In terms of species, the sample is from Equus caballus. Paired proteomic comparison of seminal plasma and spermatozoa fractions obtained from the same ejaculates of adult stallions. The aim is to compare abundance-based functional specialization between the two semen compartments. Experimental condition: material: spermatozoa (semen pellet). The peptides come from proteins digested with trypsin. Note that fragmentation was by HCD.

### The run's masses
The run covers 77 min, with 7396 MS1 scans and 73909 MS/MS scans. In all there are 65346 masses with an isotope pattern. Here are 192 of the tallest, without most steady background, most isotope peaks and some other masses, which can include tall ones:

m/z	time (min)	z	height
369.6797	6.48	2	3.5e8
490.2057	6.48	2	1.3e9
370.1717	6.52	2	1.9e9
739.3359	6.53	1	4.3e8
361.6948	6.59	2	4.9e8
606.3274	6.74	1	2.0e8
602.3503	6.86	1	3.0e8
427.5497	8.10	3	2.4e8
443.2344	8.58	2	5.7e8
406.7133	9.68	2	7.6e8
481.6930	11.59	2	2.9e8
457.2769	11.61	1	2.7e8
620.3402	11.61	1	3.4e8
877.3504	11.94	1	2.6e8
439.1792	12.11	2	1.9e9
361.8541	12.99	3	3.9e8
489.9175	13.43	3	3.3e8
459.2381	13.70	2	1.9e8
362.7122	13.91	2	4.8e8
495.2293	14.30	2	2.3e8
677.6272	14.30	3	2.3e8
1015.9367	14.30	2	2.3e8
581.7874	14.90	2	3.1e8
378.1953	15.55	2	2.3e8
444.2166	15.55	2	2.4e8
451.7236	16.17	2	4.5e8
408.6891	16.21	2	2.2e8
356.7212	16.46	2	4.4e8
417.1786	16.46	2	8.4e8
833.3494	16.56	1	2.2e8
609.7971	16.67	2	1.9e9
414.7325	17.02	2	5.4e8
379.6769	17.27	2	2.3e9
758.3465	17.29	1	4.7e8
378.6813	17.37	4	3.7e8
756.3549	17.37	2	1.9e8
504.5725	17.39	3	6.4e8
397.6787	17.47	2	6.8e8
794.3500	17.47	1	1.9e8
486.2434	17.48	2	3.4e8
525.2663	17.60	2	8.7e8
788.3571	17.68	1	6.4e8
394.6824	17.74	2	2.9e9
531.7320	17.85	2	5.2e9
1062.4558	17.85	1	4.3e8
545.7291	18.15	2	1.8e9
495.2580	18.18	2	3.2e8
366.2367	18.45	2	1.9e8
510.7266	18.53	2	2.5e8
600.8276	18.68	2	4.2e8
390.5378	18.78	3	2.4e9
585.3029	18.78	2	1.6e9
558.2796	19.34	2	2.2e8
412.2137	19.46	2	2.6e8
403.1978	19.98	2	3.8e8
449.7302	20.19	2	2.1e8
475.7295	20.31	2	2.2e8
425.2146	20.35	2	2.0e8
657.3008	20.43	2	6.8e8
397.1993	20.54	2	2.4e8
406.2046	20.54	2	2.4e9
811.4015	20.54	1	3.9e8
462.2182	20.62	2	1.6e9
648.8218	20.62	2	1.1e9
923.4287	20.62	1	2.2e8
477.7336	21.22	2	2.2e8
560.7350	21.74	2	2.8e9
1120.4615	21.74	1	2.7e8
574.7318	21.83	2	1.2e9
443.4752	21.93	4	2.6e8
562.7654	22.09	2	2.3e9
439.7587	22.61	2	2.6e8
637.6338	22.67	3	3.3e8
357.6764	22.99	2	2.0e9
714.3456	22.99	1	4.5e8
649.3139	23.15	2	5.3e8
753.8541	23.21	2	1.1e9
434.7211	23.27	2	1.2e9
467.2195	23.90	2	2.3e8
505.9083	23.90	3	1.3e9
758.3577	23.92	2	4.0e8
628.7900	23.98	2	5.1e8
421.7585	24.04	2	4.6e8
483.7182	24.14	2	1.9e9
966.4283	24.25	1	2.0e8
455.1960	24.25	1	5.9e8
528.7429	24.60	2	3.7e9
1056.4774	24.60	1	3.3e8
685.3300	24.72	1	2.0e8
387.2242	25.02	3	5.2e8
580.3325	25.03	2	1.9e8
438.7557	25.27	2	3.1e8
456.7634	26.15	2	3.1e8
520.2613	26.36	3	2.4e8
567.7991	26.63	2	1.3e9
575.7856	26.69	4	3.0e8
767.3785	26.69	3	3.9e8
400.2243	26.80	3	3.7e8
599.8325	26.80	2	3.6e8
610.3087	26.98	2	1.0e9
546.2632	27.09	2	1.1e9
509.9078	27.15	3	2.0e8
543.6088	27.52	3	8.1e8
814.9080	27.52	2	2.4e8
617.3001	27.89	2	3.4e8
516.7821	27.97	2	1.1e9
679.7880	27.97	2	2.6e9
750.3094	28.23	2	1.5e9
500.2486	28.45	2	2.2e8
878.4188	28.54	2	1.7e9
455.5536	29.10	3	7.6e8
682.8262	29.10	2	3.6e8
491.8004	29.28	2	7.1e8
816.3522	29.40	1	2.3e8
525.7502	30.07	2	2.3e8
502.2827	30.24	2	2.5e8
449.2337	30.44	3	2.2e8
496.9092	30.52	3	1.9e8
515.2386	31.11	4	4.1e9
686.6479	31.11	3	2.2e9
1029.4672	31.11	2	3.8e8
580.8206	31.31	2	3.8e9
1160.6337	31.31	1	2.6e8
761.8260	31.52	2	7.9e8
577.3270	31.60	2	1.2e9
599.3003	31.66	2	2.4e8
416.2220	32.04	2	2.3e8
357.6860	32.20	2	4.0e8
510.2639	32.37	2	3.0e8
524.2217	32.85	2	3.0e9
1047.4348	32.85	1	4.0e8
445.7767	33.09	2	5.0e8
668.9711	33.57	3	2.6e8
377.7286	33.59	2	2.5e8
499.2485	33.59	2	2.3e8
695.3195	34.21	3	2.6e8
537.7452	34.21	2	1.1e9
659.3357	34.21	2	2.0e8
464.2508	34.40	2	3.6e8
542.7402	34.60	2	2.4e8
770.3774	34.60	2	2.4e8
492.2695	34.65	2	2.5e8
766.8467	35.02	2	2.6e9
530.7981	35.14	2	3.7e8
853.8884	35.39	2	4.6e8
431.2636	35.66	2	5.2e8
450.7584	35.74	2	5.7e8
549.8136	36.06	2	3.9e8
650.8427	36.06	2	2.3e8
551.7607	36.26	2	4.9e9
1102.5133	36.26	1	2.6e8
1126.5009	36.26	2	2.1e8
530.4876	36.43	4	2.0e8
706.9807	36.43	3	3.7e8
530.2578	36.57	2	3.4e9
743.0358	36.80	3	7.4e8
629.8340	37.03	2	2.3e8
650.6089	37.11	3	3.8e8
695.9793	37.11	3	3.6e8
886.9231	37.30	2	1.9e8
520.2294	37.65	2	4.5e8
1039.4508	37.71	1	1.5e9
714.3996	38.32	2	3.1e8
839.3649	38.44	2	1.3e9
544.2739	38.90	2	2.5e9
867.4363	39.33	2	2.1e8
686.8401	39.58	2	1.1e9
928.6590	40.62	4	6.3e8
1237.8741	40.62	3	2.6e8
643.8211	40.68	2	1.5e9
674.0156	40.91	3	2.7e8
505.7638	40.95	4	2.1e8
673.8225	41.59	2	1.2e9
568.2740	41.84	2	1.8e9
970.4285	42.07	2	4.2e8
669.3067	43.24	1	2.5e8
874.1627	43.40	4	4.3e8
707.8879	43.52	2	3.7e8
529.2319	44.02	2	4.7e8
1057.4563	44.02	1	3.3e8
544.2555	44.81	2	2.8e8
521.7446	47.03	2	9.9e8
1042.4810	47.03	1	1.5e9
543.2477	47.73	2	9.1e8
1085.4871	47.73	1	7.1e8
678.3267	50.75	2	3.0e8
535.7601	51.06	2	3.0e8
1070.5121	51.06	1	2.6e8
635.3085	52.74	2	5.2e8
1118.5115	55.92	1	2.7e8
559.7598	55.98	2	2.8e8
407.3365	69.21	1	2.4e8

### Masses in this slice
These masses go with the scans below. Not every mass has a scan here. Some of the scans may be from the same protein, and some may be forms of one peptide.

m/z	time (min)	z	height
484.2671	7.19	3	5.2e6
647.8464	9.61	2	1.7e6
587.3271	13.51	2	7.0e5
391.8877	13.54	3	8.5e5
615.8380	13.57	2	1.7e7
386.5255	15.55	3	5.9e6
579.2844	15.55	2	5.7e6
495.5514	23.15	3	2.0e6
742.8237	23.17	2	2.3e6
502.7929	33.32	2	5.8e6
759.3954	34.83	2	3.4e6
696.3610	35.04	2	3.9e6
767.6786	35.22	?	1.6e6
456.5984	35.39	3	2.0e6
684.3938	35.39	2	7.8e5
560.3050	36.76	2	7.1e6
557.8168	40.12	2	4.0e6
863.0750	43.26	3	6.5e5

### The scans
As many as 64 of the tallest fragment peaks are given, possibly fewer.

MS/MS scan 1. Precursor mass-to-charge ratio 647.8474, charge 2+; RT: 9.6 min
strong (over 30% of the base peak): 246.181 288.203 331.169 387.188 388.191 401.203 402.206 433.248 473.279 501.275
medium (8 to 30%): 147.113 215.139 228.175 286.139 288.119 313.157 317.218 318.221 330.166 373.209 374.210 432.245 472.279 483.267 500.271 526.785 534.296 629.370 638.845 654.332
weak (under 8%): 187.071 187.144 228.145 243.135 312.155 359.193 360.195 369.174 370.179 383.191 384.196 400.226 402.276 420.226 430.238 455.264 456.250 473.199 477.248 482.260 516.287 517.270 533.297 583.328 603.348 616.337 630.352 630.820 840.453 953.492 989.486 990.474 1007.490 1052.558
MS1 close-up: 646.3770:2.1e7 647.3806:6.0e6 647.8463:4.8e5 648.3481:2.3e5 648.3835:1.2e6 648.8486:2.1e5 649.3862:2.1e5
First choice: EIVNK(cam)HNDLR [40%]
Source protein: Cysteine-rich secretory protein 3 (CRISP3, O19010), if the peptide is right
Peaks accounted for: 215.139 = a2; 243.135 = b2; 288.203 = y2; 420.226 = y6^2; 456.250 = b4; 477.248 = y7^2; 517.270 = y4; 526.785 = y8^2; 583.328 = y9^2; 638.845 = prec-H2O^2; 654.332 = y5; 953.492 = y7; 989.486 = b8-H2O; 990.474 = b8-NH3; 1007.490 = b8; 1052.558 = y8

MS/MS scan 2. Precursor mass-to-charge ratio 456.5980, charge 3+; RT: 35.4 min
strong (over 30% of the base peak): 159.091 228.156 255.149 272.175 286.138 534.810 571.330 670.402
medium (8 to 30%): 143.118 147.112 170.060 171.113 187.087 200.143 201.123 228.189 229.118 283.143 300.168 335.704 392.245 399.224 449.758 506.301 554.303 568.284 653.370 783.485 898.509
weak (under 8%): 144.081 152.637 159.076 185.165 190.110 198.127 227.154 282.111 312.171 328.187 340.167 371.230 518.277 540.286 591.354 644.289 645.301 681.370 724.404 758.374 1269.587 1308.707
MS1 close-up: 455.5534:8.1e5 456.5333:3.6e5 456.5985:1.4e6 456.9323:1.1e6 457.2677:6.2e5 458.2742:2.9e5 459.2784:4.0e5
First choice: WIGLDLVNGKPR [99%]
Source protein: T-complex protein 1 subunit alpha (TCP1, A0A3Q2HLJ5)
Peaks accounted for: 143.118 = IG-CO internal; 159.091 = imm(W); 171.113 = IG internal; 201.123 = LD-CO internal; 229.118 = LD internal; 286.138 = GLD internal; 300.168 = b2; 328.187 = DLV internal; 335.704 = y6^2; 392.245 = y7^2; 399.224 = IGLD internal; 449.758 = y8^2; 506.301 = y9^2; 534.810 = y10^2; 554.303 = y5-NH3; 571.330 = y5; 591.354 = y11^2; 653.370 = y6-NH3; 670.402 = y6; 783.485 = y7; 898.509 = y8

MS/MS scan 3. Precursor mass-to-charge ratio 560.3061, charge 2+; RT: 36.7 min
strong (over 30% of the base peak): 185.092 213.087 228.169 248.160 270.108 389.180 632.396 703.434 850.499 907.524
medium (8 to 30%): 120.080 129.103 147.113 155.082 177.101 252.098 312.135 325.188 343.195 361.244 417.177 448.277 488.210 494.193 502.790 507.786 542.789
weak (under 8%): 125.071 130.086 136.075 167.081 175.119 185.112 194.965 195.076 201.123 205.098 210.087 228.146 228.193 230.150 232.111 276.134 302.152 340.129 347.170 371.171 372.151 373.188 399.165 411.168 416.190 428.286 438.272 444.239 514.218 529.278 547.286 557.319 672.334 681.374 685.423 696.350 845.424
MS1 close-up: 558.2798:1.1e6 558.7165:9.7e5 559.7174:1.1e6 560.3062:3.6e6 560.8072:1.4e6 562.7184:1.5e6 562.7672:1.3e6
First choice: DPGFAALSITK [99%]
Source protein: Cysteine-rich secretory protein 3 (CRISP3, O19010)
Peaks accounted for: 120.080 = imm(F); 129.103 = y1-H2O; 130.086 = y1-NH3; 147.113 = y1; 155.082 = PG internal; 177.101 = GF-CO internal; 185.092 = a2; 195.076 = b2-H2O; 201.123 = LS internal; 205.098 = GF internal; 213.087 = b2; 230.150 = y2-H2O; 248.160 = y2; 252.098 = b3-H2O; 270.108 = b3; 276.134 = GFA internal; 302.152 = PGF internal; 343.195 = AALS internal; 347.170 = GFAA internal; 361.244 = y3; 373.188 = PGFA internal; 389.180 = a4; 399.165 = b4-H2O; 417.177 = b4; 448.277 = y4; 488.210 = b5; 502.790 = y10^2; 632.396 = y6; 672.334 = b7; 685.423 = y7-H2O; 703.434 = y7; 850.499 = y8; 907.524 = y9

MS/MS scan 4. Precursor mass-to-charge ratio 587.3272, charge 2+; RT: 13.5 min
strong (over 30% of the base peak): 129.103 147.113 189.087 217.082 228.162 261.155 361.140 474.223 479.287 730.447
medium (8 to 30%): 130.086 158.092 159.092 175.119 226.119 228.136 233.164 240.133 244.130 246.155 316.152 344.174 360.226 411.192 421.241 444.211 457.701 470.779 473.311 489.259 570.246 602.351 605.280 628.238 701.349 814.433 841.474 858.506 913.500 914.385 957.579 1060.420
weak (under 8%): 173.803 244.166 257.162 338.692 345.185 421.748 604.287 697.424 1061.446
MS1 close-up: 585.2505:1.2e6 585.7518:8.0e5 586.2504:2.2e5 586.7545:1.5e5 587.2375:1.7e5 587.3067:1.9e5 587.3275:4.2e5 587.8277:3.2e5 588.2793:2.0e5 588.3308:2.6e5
First choice: SEVQKEIVNK [99%]
Source protein: Cysteine-rich secretory protein 3 (CRISP3, O19010)
Peaks accounted for: 129.103 = y1-H2O; 130.086 = y1-NH3; 147.113 = y1; 189.087 = a2; 217.082 = b2; 228.136 = VQ internal; 244.130 = y2-NH3; 257.162 = QK internal; 261.155 = y2; 316.152 = b3; 360.226 = y3; 421.241 = y7-NH3^2; 444.211 = b4; 470.779 = y8-NH3^2; 473.311 = y4; 479.287 = y8^2; 602.351 = y5; 701.349 = b6; 730.447 = y6; 814.433 = b7; 841.474 = y7-NH3; 858.506 = y7; 913.500 = b8; 957.579 = y8

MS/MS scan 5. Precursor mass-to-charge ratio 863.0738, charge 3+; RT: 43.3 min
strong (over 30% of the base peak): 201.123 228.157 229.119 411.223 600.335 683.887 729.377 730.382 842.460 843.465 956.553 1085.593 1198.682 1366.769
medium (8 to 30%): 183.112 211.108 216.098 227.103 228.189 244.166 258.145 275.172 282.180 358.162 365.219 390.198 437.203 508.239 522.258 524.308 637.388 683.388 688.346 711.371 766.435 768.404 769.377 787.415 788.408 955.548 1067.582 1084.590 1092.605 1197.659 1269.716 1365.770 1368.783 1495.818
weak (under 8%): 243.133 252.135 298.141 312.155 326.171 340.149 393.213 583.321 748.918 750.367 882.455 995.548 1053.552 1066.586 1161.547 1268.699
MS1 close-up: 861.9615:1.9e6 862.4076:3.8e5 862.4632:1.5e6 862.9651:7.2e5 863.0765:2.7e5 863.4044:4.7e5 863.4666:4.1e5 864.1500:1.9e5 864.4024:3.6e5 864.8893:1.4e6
First choice: SQMESMLVNGYALNC(cam)VVGAQGMPK picked at isotope +3 [35%]; alternatively SQMESMLVN(deam)GYALNC(cam)VVGAQGMPK picked at isotope +2 [10%]; alternatively SQMESMLVNGYALN(deam)C(cam)VVGAQGMPK picked at isotope +2 [5%]
Source protein: T-complex protein 1 subunit alpha (TCP1, A0A3Q2HLJ5), if the peptide is right
Peaks accounted for (first sequence): 216.098 = b2; 244.166 = y2; 688.346 = y7; 787.415 = y8

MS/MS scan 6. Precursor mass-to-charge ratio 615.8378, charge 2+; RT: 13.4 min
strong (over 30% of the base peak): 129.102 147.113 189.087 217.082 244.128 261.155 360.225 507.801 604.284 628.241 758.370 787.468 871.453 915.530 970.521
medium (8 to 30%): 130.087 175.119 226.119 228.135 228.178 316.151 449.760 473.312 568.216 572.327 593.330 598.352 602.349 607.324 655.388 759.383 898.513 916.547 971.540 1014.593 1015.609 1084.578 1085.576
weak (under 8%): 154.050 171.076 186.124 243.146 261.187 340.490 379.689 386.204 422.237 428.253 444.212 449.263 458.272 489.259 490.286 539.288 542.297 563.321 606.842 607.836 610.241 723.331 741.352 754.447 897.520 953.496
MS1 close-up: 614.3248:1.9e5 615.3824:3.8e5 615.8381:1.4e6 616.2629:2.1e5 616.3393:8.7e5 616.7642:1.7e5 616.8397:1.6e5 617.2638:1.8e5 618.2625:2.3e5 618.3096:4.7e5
Relative to scan 4, the neutral mass is about 57.02 Da heavier. Recurring here: scan 4's b2, b3, b4, y1, y2, y3, y4 and y5. Moved by the same mass: scan 4's b6 to 758.370, b7 to 871.453, b8 to 970.521, y6 to 787.468, y7 to 915.530.
First choice: SEVQK(cam)EIVNK [75%]
Source protein: Cysteine-rich secretory protein 3 (CRISP3, O19010), if the peptide is right
Peaks accounted for: 129.102 = y1-H2O; 130.087 = y1-NH3; 147.113 = y1; 189.087 = a2; 217.082 = b2; 228.135 = VQ internal; 243.146 = y2-H2O; 244.128 = y2-NH3; 261.155 = y2; 316.151 = b3; 360.225 = y3; 379.689 = b6^2; 428.253 = K(cam)EI internal; 444.212 = b4; 449.263 = y7-H2O^2; 449.760 = y7-NH3^2; 458.272 = y7^2; 473.312 = y4; 507.801 = y8^2; 542.297 = EVQK(cam) internal; 563.321 = y9-H2O^2; 572.327 = y9^2; 602.349 = y5; 606.842 = prec-H2O^2; 607.324 = prec-NH3^2; 741.352 = b6-NH3; 758.370 = b6; 787.468 = y6; 871.453 = b7; 897.520 = y7-H2O; 898.513 = y7-NH3; 915.530 = y7; 953.496 = b8-NH3; 970.521 = b8; 1014.593 = y8; 1084.578 = b9

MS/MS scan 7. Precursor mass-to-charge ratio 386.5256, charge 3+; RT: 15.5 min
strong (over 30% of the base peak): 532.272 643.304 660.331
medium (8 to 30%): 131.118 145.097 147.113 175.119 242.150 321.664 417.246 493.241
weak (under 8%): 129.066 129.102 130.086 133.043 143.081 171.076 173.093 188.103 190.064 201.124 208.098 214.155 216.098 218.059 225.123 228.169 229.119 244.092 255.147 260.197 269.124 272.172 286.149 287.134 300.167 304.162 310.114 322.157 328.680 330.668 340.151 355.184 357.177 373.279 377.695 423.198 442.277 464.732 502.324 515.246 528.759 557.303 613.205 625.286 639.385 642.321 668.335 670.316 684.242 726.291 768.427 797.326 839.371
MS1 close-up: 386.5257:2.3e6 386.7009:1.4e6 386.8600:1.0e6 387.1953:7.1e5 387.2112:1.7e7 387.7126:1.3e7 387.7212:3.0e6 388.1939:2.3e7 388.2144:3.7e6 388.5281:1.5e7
First choice: TAGC(cam)EHELLK [90%]
Source protein: a variant or close relative of Cysteine-rich secretory protein 3 (CRISP3, O19010)
Peaks accounted for: 129.102 = y1-H2O; 130.086 = y1-NH3; 133.043 = imm(C(cam)); 145.097 = a2; 147.113 = y1; 173.093 = b2; 260.197 = y2; 373.279 = y3; 464.732 = y7^2; 493.241 = y8^2; 502.324 = y4; 528.759 = y9^2; 639.385 = y5; 768.427 = y6

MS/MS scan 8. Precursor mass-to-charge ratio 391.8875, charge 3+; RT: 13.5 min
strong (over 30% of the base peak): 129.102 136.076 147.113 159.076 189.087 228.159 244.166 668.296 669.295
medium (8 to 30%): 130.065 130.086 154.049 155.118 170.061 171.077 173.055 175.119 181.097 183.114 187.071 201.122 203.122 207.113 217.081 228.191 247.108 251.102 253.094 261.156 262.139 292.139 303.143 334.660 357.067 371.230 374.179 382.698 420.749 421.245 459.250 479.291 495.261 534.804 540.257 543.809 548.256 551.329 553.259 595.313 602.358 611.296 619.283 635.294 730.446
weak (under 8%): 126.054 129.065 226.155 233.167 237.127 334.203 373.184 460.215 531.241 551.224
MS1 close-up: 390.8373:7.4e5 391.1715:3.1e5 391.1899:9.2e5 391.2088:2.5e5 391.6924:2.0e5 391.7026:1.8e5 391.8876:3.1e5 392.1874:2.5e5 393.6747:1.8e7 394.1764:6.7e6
Same neutral mass as scan 4, at another charge and at about the same time. Recurring here: scan 4's b2, y1, y2, y5, y6 and y8^2.
First choice: SEVQKEIVNK [99%]
Source protein: Cysteine-rich secretory protein 3 (CRISP3, O19010)
Peaks accounted for: 129.102 = y1-H2O; 130.086 = y1-NH3; 147.113 = y1; 189.087 = a2; 217.081 = b2; 261.156 = y2; 420.749 = y7-H2O^2; 421.245 = y7-NH3^2; 479.291 = y8^2; 534.804 = y9-H2O^2; 543.809 = y9^2; 602.358 = y5; 730.446 = y6

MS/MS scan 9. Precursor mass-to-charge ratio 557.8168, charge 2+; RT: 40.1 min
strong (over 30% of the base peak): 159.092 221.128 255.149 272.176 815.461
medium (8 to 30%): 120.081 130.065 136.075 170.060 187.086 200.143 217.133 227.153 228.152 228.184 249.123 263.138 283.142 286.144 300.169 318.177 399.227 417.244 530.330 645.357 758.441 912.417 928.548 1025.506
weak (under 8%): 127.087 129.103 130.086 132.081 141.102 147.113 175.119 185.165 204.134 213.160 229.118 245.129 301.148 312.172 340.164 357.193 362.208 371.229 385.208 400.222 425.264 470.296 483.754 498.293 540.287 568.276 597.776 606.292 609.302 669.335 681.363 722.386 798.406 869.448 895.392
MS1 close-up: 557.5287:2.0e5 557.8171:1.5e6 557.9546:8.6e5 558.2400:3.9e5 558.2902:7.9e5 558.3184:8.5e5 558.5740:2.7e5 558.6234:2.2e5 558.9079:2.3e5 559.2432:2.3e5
Relative to scan 2, the neutral mass is about 253.15 Da lighter. The peaks in common include scan 2's b2. Shifted by that mass: that scan's y5 to 318.177 (y3 here), y6 to 417.244 (y4 here), y7 to 530.330 (y5 here), y8 to 645.357 (y6 here).
First choice: WIGLDLVNGK [99%]
Source protein: T-complex protein 1 subunit alpha (TCP1, A0A3Q2HLJ5)
Peaks accounted for: 129.103 = y1-H2O; 130.086 = y1-NH3; 147.113 = y1; 159.092 = imm(W); 185.165 = LV-CO internal; 204.134 = y2; 213.160 = LV internal; 229.118 = LD internal; 272.176 = a2; 300.169 = b2; 301.148 = y3-NH3; 318.177 = y3; 357.193 = b3; 399.227 = y8-H2O^2; 400.222 = y4-NH3; 417.244 = y4; 530.330 = y5; 645.357 = y6; 758.441 = y7; 815.461 = y8; 928.548 = y9

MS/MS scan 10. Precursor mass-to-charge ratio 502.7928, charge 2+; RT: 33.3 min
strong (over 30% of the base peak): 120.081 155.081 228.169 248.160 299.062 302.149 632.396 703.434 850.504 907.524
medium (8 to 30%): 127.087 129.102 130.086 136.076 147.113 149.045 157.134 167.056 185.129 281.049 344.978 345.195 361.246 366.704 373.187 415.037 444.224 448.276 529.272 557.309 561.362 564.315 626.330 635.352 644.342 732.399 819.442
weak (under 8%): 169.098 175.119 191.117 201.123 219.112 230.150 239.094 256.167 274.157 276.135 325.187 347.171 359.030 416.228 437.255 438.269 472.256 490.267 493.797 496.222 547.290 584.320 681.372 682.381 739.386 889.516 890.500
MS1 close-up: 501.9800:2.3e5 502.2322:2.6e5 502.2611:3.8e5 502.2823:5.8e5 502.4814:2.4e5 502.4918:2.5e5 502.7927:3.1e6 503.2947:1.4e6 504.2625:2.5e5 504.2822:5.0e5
Against scan 3, this peptide measures about 115.03 Da lighter. Shared peaks include that scan's y1, y2, y3, y4, y6, y7, y8 and y9. Moved by the same mass: that scan's b3 to 155.081 (b2 here), b4 to 302.149 (b3 here), b5 to 373.187 (b4 here), b7 to 557.309 (b6 here).
First choice: PGFAALSITK [99%]
Source protein: Cysteine-rich secretory protein 3 (CRISP3, O19010)
Peaks accounted for: 120.081 = imm(F); 127.087 = a2; 129.102 = y1-H2O; 130.086 = y1-NH3; 147.113 = y1; 155.081 = b2; 157.134 = AL-CO internal; 185.129 = AL internal; 191.117 = FA-CO internal; 201.123 = LS internal; 219.112 = FA internal; 230.150 = y2-H2O; 248.160 = y2; 256.167 = AAL internal; 274.157 = a3; 276.135 = GFA internal; 302.149 = b3; 345.195 = a4; 347.171 = GFAA internal; 361.246 = y3; 373.187 = b4; 416.228 = a5; 444.224 = b5; 448.276 = y4; 557.309 = b6; 561.362 = y5; 626.330 = b7-H2O; 632.396 = y6; 644.342 = b7; 703.434 = y7; 850.504 = y8; 889.516 = y9-H2O; 890.500 = y9-NH3; 907.524 = y9

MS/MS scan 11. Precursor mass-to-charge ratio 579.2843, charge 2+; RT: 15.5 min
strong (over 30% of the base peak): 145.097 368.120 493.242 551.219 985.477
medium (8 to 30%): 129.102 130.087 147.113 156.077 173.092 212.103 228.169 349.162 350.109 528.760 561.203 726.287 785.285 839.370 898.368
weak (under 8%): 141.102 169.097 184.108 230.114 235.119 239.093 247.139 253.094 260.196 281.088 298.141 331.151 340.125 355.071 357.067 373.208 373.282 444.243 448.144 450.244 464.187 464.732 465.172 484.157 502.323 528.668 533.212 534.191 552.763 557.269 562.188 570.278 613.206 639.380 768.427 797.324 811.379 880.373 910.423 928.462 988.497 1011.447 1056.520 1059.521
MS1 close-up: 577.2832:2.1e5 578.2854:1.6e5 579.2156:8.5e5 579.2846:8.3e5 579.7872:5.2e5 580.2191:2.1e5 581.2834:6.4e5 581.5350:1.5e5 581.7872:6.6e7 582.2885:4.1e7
Same neutral mass as scan 7, at another charge and at about the same time. The peaks in common include scan 7's y2, y3, y4, y5, y6, y7^2, y8^2 and y9^2.
First choice: TAGC(cam)EHELLK [99%]
Source protein: a variant or close relative of Cysteine-rich secretory protein 3 (CRISP3, O19010)
Peaks accounted for: 129.102 = y1-H2O; 130.087 = y1-NH3; 145.097 = a2; 147.113 = y1; 173.092 = b2; 212.103 = b3-H2O; 230.114 = b3; 260.196 = y2; 373.282 = y3; 464.732 = y7^2; 484.157 = GC(cam)EH internal; 493.242 = y8^2; 502.323 = y4; 528.760 = y9^2; 570.278 = prec-H2O^2; 639.380 = y5; 768.427 = y6; 785.285 = b7; 898.368 = b8; 928.462 = y7; 985.477 = y8; 1011.447 = b9; 1056.520 = y9

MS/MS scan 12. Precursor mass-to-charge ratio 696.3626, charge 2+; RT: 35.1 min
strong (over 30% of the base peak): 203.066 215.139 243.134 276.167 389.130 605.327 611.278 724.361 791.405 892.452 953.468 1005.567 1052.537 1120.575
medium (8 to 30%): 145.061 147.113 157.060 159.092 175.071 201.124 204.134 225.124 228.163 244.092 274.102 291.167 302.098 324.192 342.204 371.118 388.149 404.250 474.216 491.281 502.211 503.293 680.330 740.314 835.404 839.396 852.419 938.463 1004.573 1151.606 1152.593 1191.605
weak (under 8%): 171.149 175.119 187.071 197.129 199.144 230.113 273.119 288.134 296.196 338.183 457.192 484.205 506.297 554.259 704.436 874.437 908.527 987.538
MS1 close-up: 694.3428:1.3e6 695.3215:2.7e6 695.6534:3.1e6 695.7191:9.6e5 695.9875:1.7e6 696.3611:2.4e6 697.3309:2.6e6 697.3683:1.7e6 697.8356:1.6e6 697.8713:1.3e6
First choice: unassigned

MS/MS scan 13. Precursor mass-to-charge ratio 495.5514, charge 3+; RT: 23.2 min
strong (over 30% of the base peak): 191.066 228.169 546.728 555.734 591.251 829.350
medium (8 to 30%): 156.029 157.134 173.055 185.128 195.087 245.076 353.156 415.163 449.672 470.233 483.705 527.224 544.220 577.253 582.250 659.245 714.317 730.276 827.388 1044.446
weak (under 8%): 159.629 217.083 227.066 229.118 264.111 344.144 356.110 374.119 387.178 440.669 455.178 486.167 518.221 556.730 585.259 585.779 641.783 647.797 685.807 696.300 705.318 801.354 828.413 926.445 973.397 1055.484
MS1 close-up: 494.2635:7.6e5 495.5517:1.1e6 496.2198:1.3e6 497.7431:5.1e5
First choice: HGGYEDAVHSGALDG [99%]
Source protein: T-complex protein 1 subunit alpha (TCP1, A0A3Q2HLJ5)
Peaks accounted for: 157.134 = AL-CO internal; 173.055 = y2-H2O; 185.128 = AL internal; 191.066 = y2; 195.087 = b2; 217.083 = ED-CO internal; 227.066 = ED-H2O internal; 229.118 = LD internal; 245.076 = ED internal; 353.156 = HSGA internal; 483.705 = b9^2; 518.221 = b10-H2O^2; 527.224 = b10^2; 544.220 = b5; 546.728 = b11-H2O^2; 555.734 = b11^2; 582.250 = b12-H2O^2; 591.251 = b12^2; 647.797 = b13^2; 659.245 = b6; 696.300 = b14-H2O^2; 705.318 = b14^2; 730.276 = b7; 801.354 = a8; 829.350 = b8

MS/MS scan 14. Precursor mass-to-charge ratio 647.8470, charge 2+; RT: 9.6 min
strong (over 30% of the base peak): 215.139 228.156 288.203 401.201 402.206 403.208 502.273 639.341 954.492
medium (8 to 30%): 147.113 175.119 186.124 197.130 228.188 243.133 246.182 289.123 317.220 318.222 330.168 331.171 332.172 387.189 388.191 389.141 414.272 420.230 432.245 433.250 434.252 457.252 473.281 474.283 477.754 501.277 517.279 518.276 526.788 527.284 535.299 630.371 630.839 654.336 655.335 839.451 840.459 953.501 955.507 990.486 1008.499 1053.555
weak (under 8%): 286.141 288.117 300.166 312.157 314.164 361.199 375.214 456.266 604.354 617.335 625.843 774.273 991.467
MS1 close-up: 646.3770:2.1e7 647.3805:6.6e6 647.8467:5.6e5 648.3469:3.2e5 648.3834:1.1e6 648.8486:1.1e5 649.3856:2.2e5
First choice: EIVNK(cam)HNDLR [75%]
Source protein: Cysteine-rich secretory protein 3 (CRISP3, O19010), if the peptide is right
Peaks accounted for: 175.119 = y1; 215.139 = a2; 243.133 = b2; 288.203 = y2; 420.230 = y6^2; 517.279 = y4; 518.276 = y8-NH3^2; 526.788 = y8^2; 639.341 = prec-NH3^2; 654.336 = y5; 839.451 = y6; 953.501 = y7; 990.486 = b8-NH3

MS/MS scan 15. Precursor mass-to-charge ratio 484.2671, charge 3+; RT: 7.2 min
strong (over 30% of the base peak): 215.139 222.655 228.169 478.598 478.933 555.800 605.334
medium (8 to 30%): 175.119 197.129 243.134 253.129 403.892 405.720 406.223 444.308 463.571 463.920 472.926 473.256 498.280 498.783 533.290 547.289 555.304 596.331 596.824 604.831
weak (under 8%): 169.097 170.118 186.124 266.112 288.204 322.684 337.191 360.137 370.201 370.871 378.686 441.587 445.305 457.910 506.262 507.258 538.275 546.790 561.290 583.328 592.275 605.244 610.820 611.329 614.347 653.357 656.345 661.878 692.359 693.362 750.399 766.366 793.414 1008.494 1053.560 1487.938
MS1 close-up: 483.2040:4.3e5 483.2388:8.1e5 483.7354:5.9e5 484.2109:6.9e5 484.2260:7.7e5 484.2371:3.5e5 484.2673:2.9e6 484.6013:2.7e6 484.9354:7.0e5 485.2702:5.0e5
First choice: EIVNK(cam)HNDLRR [75%]
Source protein: Cysteine-rich secretory protein 3 (CRISP3, O19010), if the peptide is right
Peaks accounted for: 175.119 = y1; 215.139 = a2; 222.655 = y3^2; 243.134 = b2; 337.191 = y5^2; 405.720 = y6^2; 444.308 = y3; 478.598 = prec-NH3^3; 478.933 = prec-NH3^3 M+1; 498.280 = y7^2; 498.783 = y7^2 M+1; 546.790 = y8-NH3^2; 555.304 = y8^2; 604.831 = y9^2; 656.345 = y5-NH3; 793.414 = y6-NH3

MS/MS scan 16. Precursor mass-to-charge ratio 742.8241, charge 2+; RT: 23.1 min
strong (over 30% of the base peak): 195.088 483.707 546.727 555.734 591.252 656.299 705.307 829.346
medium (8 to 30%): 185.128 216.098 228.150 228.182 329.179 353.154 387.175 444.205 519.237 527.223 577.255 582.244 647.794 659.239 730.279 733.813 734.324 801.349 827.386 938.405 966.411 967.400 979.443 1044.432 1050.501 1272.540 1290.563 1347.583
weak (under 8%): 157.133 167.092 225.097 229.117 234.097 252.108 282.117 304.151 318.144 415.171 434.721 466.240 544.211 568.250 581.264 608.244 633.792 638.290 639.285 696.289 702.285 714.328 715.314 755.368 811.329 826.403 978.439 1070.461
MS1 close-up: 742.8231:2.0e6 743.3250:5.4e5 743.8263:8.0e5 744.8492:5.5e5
Same neutral mass as scan 13, at another charge and at about the same time. The peaks in common include that scan's b7, b8, b9^2, b10^2, b11^2, b12^2, b13^2 and b14^2.
First choice: HGGYEDAVHSGALDG [99%]
Source protein: T-complex protein 1 subunit alpha (TCP1, A0A3Q2HLJ5)
Peaks accounted for: 157.133 = AL-CO internal; 167.092 = a2; 185.128 = AL internal; 195.088 = b2; 216.098 = SGA internal; 225.097 = HS internal; 229.117 = LD internal; 234.097 = b3-H2O; 252.108 = b3; 282.117 = HSG internal; 304.151 = y3; 329.179 = SGAL internal; 353.154 = HSGA internal; 387.175 = a4; 415.171 = b4; 483.707 = b9^2; 519.237 = y6; 527.223 = b10^2; 544.211 = b5; 546.727 = b11-H2O^2; 555.734 = b11^2; 582.244 = b12-H2O^2; 591.252 = b12^2; 638.290 = y7-H2O; 647.794 = b13^2; 656.299 = y7; 659.239 = b6; 702.285 = a7; 705.307 = b14^2; 730.279 = b7; 733.813 = prec-H2O^2; 755.368 = y8; 801.349 = a8; 811.329 = b8-H2O; 826.403 = y9; 829.346 = b8; 938.405 = a9; 966.411 = b9; 1272.540 = y13-H2O; 1290.563 = y13; 1347.583 = y14

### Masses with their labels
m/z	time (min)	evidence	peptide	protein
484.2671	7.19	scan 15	EIVNK(cam)HNDLRR (uncertain)	CRISP3, if the peptide is right
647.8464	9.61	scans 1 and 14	EIVNK(cam)HNDLR (uncertain)	CRISP3, if the peptide is right
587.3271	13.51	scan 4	SEVQKEIVNK	CRISP3
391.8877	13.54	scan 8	SEVQKEIVNK	CRISP3
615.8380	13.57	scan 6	SEVQK(cam)EIVNK (uncertain)	CRISP3, if the peptide is right
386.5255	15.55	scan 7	TAGC(cam)EHELLK	a variant or close relative of CRISP3
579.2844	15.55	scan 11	TAGC(cam)EHELLK	a variant or close relative of CRISP3
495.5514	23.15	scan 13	HGGYEDAVHSGALDG	TCP1
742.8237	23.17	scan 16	HGGYEDAVHSGALDG	TCP1
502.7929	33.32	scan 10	PGFAALSITK	CRISP3
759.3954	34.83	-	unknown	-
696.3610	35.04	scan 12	unknown	-
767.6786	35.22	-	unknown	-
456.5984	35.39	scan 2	WIGLDLVNGKPR	TCP1
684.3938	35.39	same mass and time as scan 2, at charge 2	WIGLDLVNGKPR	TCP1
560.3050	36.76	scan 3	DPGFAALSITK	CRISP3
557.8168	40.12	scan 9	WIGLDLVNGK	TCP1
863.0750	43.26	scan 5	SQMESMLVNGYALNC(cam)VVGAQGMPK picked at isotope +3 (only a guess)	TCP1, if the peptide is right

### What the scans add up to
- Scans 2, 9, 13 and 16: 3 peptides of T-complex protein 1 subunit alpha (TCP1, A0A3Q2HLJ5). These scans cover residues 492-503 and 549-563 of its 563 residues. Scan 5 may belong here too.
- Scans 3, 4, 7, 8, 10 and 11: 4 peptides of Cysteine-rich secretory protein 3 (CRISP3, O19010) or of its close relatives. Scans 1, 6, 14 and 15 may belong here too.